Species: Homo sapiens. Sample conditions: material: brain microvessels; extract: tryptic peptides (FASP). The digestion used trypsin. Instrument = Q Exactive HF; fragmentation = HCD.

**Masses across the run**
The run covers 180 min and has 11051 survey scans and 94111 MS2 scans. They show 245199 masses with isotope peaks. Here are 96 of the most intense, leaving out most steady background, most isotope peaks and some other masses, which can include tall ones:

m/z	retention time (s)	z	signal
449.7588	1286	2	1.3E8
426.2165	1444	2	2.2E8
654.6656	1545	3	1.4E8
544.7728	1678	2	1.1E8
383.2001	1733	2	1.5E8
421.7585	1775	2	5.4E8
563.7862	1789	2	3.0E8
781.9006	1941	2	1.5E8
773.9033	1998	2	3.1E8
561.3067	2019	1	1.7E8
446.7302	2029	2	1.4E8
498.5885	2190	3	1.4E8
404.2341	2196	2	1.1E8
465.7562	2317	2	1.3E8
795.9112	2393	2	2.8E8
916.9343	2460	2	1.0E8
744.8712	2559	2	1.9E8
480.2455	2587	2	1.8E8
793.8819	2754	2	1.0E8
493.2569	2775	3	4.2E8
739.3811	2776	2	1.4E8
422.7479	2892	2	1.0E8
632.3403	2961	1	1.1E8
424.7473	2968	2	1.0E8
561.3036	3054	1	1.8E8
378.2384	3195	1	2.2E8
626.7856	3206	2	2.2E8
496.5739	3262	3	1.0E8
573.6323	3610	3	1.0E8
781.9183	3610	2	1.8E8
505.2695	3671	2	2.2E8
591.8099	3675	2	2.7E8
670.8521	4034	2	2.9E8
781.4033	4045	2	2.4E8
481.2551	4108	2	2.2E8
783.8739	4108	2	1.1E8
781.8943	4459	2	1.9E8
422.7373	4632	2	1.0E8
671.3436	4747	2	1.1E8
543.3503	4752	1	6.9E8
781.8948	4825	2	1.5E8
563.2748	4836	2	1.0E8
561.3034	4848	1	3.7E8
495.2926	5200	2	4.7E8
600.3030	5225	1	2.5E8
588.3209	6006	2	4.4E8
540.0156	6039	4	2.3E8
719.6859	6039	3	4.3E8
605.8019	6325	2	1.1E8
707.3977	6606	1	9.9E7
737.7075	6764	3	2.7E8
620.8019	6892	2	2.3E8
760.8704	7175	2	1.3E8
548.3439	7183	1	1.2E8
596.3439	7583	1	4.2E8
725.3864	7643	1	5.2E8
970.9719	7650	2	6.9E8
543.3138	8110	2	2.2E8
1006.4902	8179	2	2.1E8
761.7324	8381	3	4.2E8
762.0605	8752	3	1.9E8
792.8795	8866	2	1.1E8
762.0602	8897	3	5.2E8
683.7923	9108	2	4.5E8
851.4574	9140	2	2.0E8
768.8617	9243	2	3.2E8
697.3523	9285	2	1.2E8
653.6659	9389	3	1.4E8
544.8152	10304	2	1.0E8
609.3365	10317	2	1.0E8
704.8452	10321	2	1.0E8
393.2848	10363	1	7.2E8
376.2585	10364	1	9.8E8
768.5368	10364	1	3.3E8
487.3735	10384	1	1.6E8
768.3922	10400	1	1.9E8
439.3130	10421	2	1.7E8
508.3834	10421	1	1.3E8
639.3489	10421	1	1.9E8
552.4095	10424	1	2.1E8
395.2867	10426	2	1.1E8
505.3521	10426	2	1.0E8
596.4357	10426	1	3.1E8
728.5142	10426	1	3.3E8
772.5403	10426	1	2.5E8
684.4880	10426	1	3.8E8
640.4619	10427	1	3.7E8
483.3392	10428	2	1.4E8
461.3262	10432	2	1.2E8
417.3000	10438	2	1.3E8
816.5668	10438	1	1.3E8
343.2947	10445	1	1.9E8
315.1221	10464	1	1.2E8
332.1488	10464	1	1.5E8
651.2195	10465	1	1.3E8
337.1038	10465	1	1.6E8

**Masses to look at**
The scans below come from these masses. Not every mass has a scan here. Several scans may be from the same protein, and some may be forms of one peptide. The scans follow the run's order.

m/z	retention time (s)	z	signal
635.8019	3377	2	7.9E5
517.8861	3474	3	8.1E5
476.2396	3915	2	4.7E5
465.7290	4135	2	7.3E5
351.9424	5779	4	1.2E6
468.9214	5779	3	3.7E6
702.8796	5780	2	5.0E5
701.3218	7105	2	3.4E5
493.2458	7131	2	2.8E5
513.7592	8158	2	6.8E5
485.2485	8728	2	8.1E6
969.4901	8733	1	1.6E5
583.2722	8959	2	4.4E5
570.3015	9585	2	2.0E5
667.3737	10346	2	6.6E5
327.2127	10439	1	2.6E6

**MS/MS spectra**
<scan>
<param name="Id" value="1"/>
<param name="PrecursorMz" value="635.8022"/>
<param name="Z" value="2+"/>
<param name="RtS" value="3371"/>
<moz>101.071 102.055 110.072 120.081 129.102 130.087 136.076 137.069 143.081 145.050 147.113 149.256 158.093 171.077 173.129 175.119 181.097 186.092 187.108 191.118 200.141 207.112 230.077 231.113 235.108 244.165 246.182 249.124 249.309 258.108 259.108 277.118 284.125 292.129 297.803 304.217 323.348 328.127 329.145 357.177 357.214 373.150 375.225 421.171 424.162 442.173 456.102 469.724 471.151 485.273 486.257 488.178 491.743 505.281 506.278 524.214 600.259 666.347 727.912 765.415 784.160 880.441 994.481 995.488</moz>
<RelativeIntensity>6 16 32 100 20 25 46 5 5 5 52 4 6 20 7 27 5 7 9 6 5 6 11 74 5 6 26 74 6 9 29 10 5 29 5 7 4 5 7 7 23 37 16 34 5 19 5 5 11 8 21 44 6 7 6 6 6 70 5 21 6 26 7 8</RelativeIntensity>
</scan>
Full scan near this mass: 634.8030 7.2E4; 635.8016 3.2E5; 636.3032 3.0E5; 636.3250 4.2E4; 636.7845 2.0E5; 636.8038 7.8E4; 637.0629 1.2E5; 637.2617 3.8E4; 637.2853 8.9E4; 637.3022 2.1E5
Proposed sequence: EFNDVYQEVK (0.99)
Annotated peaks: 101.071 [immonium Q], 102.055 [a1], 120.081 [immonium F], 129.102 [y1-H2O], 130.087 [y1-NH3], 136.076 [immonium Y], 147.113 [y1], 230.077 [internal-ND], 246.182 [y2], 249.124 [a2], 258.108 [internal-QE], 259.108 [b2-H2O], 277.118 [b2], 292.129 [internal-YQ], 329.145 [internal-NDV], 357.177 [internal-QEV], 357.214 [y3-H2O], 373.150 [b3-H2O], 375.225 [y3], 421.171 [internal-YQE], 485.273 [y4-H2O], 486.257 [y4-NH3], 488.178 [b4-H2O], 666.347 [y5], 765.415 [y6], 880.441 [y7], 994.481 [y8], 995.488 [y8+i]

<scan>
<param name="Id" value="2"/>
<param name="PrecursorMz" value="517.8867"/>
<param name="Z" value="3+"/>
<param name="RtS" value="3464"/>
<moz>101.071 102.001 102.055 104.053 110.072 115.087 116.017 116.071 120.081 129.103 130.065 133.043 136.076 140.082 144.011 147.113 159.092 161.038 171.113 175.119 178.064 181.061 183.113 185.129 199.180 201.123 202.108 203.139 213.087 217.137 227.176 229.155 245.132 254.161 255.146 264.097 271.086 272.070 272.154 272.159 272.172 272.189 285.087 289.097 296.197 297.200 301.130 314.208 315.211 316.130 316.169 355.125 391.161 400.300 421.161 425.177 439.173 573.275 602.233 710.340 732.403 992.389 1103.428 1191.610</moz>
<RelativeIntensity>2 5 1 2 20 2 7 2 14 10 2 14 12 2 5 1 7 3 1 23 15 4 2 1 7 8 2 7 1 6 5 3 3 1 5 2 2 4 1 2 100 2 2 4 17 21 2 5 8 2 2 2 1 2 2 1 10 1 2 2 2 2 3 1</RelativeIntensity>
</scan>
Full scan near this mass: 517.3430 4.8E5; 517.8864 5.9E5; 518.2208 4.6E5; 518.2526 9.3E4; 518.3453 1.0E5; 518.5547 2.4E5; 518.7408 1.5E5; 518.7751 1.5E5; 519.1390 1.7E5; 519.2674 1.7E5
Proposed sequence: C(cam)QENFYHWDPR (0.99)
Annotated peaks: 101.071 [immonium Q], 102.055 [immonium E], 110.072 [immonium H], 120.081 [immonium F], 133.043 [a1], 136.076 [immonium Y], 159.092 [immonium W], 175.119 [y1], 213.087 [internal-DP], 254.161 [y2-H2O], 255.146 [y2-NH3], 271.086 [b2-H2O], 272.070 [b2-NH3], 272.172 [y2], 289.097 [b2], 301.130 [internal-YH], 391.161 [internal-ENF], 439.173 [internal-HWD], 573.275 [y4], 602.233 [internal-YHWD], 710.340 [y5]

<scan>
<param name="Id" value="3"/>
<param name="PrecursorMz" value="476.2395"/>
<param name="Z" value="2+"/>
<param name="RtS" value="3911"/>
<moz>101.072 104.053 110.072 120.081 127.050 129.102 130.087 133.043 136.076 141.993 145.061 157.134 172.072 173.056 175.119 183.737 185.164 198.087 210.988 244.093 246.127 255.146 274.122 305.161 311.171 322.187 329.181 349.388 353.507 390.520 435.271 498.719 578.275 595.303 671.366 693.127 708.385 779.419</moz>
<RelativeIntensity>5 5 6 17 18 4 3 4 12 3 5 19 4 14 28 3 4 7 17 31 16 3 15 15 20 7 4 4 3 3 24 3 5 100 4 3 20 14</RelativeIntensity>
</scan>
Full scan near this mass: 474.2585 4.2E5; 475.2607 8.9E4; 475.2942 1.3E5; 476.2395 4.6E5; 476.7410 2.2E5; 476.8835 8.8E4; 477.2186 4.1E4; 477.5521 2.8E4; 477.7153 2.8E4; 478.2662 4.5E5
Proposed sequence: GDAIC(cam)IFR (0.99)
Annotated peaks: 120.081 [immonium F], 133.043 [immonium C(cam)], 145.061 [a2], 173.056 [b2], 175.119 [y1], 244.093 [b3], 246.127 [internal-IC(cam)-CO], 274.122 [internal-IC(cam)], 305.161 [y2-NH3], 322.187 [y2], 435.271 [y3], 578.275 [y4-NH3], 595.303 [y4], 708.385 [y5], 779.419 [y6]

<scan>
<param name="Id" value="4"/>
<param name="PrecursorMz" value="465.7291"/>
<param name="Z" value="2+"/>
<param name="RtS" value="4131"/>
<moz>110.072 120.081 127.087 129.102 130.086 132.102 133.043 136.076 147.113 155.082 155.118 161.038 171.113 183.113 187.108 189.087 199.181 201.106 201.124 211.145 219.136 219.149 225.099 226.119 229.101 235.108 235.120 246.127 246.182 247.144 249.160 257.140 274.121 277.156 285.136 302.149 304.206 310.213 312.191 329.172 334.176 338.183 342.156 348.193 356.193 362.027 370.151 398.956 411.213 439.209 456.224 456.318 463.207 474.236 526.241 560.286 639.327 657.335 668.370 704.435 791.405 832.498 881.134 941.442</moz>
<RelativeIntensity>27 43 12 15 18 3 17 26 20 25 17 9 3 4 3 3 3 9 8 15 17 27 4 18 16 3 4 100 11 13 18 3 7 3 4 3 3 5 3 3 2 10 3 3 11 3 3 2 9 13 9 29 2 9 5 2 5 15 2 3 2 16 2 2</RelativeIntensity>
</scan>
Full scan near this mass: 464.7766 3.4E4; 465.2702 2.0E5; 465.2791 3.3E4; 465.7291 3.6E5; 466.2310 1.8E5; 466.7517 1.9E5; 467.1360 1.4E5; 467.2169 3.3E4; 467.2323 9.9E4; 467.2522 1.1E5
Proposed sequence: C(cam)LPGFHSL (0.75); or none of these (0.25)
Annotated peaks: 110.072 [immonium H], 120.081 [immonium F], 132.102 [y1], 133.043 [a1], 201.124 [y2-H2O], 219.136 [y2], 246.127 [a2], 274.121 [b2], 302.149 [internal-PGF], 329.172 [y6^2], 338.183 [y3-H2O], 342.156 [internal-GFH], 356.193 [y3], 439.209 [internal-PGFH], 526.241 [internal-PGFHS], 560.286 [y5], 639.327 [y6-H2O], 657.335 [y6]

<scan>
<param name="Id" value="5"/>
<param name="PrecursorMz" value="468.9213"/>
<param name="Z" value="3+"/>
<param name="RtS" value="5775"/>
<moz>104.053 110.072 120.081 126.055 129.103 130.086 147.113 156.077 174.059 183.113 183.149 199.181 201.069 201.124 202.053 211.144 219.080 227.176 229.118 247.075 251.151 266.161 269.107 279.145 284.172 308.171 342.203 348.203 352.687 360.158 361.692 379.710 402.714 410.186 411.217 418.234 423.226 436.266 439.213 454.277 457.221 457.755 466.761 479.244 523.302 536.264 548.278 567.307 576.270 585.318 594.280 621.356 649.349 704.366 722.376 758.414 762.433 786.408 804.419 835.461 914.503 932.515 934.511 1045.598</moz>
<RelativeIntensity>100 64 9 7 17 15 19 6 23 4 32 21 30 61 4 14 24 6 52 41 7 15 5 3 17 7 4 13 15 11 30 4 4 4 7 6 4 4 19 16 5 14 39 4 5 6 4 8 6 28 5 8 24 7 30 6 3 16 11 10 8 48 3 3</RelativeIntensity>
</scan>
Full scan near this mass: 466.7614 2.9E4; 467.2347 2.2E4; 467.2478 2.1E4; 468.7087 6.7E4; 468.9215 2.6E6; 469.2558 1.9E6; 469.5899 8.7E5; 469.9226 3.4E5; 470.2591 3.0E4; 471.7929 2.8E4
Proposed sequence: MDLLPLHMGLHK (0.99)
Annotated peaks: 104.053 [immonium M], 110.072 [immonium H], 129.103 [y1-H2O], 130.086 [y1-NH3], 147.113 [y1], 183.149 [internal-LP-CO], 199.181 [internal-LL-CO], 201.124 [internal-DL-CO], 211.144 [internal-LP], 219.080 [a2], 227.176 [internal-LL], 229.118 [internal-DL], 247.075 [b2], 251.151 [internal-LH], 266.161 [y2-H2O], 269.107 [internal-HM], 284.172 [y2], 308.171 [internal-GLH], 342.203 [internal-DLL], 348.203 [internal-PLH], 360.158 [b3], 361.692 [y6^2], 418.234 [y7^2], 436.266 [y4-H2O], 439.213 [internal-LHMG], 454.277 [y4], 466.761 [y8^2], 479.244 [internal-PLHM], 523.302 [y9^2], 536.264 [internal-PLHMG], 585.318 [y5], 649.349 [internal-PLHMGL], 722.376 [y6], 835.461 [y7], 932.515 [y8], 1045.598 [y9]

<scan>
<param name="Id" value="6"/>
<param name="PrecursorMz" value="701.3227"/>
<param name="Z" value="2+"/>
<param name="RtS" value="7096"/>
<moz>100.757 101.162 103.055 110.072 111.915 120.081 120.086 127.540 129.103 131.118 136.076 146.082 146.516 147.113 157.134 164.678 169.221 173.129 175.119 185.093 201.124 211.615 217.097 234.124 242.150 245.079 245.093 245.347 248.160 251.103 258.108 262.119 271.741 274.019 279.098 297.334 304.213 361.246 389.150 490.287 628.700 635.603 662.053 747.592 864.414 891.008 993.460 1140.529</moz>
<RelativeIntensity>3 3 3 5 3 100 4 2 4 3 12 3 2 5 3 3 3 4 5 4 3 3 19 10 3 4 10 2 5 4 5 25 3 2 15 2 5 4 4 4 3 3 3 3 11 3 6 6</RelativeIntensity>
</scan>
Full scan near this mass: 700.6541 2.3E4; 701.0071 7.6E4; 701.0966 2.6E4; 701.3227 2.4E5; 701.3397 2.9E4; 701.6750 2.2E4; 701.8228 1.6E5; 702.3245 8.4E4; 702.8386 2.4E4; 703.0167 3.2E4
Proposed sequence: FNFEDMQEITK (0.99)
Annotated peaks: 120.081 [immonium F], 129.103 [y1-H2O], 147.113 [y1], 234.124 [a2], 245.079 [internal-ED], 245.093 [b2-NH3], 248.160 [y2], 258.108 [internal-QE], 262.119 [b2], 361.246 [y3], 389.150 [internal-MQE], 490.287 [y4], 864.414 [y7], 993.460 [y8], 1140.529 [y9]

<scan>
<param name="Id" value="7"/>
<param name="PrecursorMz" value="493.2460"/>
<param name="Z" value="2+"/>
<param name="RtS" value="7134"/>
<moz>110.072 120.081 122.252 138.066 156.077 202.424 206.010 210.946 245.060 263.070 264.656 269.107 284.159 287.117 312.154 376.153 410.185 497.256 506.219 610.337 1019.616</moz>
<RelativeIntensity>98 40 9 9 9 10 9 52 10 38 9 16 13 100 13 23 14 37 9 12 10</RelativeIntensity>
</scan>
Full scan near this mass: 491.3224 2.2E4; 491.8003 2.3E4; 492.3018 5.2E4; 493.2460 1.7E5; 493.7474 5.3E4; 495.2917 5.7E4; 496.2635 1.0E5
Proposed sequence: M(ox)DLLPLHM (0.99)
Annotated peaks: 110.072 [immonium H], 245.060 [b2-H2O], 263.070 [b2], 269.107 [y2-H2O], 287.117 [y2], 312.154 [b3-CH4SO], 376.153 [b3], 497.256 [y4], 610.337 [y5]

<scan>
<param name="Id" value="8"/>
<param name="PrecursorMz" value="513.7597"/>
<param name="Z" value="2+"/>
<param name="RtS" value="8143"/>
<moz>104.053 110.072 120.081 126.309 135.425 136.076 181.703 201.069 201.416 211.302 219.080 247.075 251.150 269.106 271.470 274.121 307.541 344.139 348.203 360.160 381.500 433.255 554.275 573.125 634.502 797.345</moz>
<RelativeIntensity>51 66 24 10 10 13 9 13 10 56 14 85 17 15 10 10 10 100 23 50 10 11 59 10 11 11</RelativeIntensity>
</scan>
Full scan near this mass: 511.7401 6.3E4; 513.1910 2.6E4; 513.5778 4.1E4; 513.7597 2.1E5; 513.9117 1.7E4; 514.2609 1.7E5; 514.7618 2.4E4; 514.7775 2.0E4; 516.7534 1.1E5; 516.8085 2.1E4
Against scan 5, the neutral mass is about 378.24 Da lighter. Recurring here: that scan's b2 and b3. Shifted by that mass: that scan's y6 to 344.139 (y3 here), y8 to 554.275 (y5 here).
Proposed sequence: MDLLPLHMG (0.95)
Annotated peaks: 104.053 [immonium M], 110.072 [immonium H], 219.080 [a2], 247.075 [b2], 251.150 [internal-LH], 269.106 [internal-HM], 344.139 [y3], 348.203 [internal-PLH], 360.160 [b3], 554.275 [y5]

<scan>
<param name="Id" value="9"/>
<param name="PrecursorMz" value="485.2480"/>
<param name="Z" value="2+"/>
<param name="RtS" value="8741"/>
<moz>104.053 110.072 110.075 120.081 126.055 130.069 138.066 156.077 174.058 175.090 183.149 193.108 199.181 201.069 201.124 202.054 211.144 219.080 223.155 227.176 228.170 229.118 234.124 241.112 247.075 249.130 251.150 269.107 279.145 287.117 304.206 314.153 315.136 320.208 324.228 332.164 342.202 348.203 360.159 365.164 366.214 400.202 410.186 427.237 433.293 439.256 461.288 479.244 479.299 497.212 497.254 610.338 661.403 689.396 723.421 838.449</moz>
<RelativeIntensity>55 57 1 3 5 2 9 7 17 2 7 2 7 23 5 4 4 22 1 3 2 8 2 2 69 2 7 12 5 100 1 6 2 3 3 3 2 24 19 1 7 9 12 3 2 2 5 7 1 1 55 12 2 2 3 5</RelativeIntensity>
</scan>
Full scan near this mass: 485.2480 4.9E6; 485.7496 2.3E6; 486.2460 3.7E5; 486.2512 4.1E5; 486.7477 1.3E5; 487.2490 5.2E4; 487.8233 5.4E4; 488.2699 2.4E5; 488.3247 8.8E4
Compared with scan 7, this peptide measures about 16.00 Da lighter. Recurring here: scan 7's y2, y4 and y5. Shifted by that mass: that scan's b2 to 247.075, b3 to 360.159.
Proposed sequence: MDLLPLHM (0.99)
Annotated peaks: 104.053 [immonium M], 110.072 [immonium H], 183.149 [internal-LP-CO], 199.181 [internal-LL-CO], 201.124 [internal-DL-CO], 211.144 [internal-LP], 219.080 [a2], 223.155 [internal-LH-CO], 227.176 [internal-LL], 229.118 [internal-DL], 247.075 [b2], 249.130 [y4^2], 251.150 [internal-LH], 269.107 [y2-H2O], 287.117 [y2], 324.228 [internal-LLP], 332.164 [a3], 342.202 [internal-DLL], 348.203 [internal-PLH], 360.159 [b3], 400.202 [y3], 439.256 [internal-DLLP], 461.288 [internal-LPLH], 479.244 [y4-H2O], 497.254 [y4], 610.338 [y5], 723.421 [y6], 838.449 [y7]

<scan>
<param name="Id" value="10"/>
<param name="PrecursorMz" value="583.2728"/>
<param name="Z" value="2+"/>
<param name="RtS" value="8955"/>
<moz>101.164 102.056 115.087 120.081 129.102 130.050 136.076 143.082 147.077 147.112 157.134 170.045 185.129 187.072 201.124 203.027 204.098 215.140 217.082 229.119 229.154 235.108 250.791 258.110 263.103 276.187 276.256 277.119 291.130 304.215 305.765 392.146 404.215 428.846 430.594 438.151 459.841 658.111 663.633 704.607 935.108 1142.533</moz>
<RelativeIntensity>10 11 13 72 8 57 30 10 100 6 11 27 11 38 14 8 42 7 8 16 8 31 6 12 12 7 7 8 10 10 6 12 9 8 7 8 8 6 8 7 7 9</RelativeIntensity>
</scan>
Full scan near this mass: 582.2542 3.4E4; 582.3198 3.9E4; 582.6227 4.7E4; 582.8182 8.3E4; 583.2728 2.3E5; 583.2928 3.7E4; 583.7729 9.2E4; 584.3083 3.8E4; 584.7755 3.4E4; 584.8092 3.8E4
Proposed sequence: AADFEDLLSGQ (0.99)
Annotated peaks: 102.056 [immonium E], 115.087 [a2], 120.081 [immonium F], 130.050 [y1-NH3], 143.082 [b2], 147.077 [y1], 187.072 [y2-NH3], 201.124 [internal-LS], 204.098 [y2], 229.119 [internal-DL], 235.108 [internal-DF-CO], 258.110 [b3], 263.103 [internal-DF], 277.119 [internal-FE], 291.130 [y3], 392.146 [internal-DFE], 404.215 [y4]

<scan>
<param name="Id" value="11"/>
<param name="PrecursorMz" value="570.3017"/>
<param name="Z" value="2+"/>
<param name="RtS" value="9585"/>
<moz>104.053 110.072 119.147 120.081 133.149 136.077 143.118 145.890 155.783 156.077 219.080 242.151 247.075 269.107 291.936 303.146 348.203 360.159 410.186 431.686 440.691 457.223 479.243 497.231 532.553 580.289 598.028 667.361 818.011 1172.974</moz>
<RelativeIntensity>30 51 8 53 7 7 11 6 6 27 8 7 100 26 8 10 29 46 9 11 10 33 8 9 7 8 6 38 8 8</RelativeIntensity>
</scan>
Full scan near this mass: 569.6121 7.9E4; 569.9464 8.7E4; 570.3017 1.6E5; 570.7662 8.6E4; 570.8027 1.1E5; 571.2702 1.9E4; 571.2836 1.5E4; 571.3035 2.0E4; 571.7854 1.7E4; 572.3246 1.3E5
Compared with scan 8, this peptide measures about 113.08 Da heavier. The peaks in common include that scan's b2 and b3. Moved by the same mass: scan 8's y3 to 457.223 (y4 here), y5 to 667.361 (y6 here).
Proposed sequence: MDLLPLHMGL (0.80); or none of these (0.20)
Annotated peaks: 104.053 [immonium M], 110.072 [immonium H], 219.080 [a2], 247.075 [b2], 269.107 [internal-HM], 348.203 [internal-PLH], 360.159 [b3], 457.223 [y4], 479.243 [internal-PLHM], 667.361 [y6]

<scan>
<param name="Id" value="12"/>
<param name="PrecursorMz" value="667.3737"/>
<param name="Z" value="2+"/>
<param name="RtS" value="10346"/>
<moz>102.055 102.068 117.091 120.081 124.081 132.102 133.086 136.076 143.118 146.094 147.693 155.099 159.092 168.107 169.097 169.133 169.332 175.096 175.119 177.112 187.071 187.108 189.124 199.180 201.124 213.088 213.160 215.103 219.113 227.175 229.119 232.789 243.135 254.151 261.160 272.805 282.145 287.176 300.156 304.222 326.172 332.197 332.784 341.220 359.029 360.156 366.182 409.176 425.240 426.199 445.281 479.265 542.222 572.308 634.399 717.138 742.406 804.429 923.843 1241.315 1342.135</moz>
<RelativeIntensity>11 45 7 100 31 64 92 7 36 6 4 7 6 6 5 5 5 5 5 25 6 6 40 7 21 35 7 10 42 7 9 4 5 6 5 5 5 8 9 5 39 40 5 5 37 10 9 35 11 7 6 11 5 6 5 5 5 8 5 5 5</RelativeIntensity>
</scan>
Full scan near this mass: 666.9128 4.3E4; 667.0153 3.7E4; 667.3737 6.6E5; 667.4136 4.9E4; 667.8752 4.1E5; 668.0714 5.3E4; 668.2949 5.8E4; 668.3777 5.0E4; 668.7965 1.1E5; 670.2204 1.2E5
Proposed sequence: FALIFPDLVEGL (0.99)
Annotated peaks: 102.055 [immonium E], 120.081 [immonium F], 132.102 [y1], 189.124 [y2], 219.113 [b2], 300.156 [y3-H2O], 326.172 [internal-PDL], 332.197 [b3], 360.156 [internal-FPD], 425.240 [internal-PDLV], 445.281 [b4], 742.406 [y7], 804.429 [b7]

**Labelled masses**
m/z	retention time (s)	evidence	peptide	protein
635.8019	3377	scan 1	EFNDVYQEVK	SSRP1
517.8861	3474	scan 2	C(cam)QENFYHWDPR	LAMC3
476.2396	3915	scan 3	GDAIC(cam)IFR	SSRP1
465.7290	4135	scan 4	C(cam)LPGFHSL (uncertain)	LAMC3, if the peptide is right
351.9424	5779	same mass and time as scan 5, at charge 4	MDLLPLHMGLHK	TGM2
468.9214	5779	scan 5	MDLLPLHMGLHK	TGM2
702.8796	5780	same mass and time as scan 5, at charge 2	MDLLPLHMGLHK	TGM2
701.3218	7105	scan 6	FNFEDMQEITK	NDRG4
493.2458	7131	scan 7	M(ox)DLLPLHM	TGM2
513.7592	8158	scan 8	MDLLPLHMG	TGM2
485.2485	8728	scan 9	MDLLPLHM	TGM2
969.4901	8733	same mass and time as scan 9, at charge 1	MDLLPLHM	TGM2
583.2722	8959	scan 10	AADFEDLLSGQ	DNAJC6
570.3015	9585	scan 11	MDLLPLHMGL (uncertain)	TGM2, if the peptide is right
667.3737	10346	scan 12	FALIFPDLVEGL	NDRG4
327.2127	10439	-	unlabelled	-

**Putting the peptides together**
- Scans 1 and 3: 2 peptides of FACT complex subunit SSRP1 (SSRP1, Q08945). These scans cover residues 6-15 and 196-203 of its 709 residues.
- Scans 5, 7, 8 and 9: 3 peptides of Protein-glutamine gamma-glutamyltransferase 2 (TGM2, P21980). These scans cover residues 652-663 of its 687 residues. Scan 11 may belong here too.
- Scans 6 and 12: 2 peptides of Protein NDRG4 (NDRG4, Q9ULP0). These scans cover residues 51-61 and 123-134 of its 352 residues.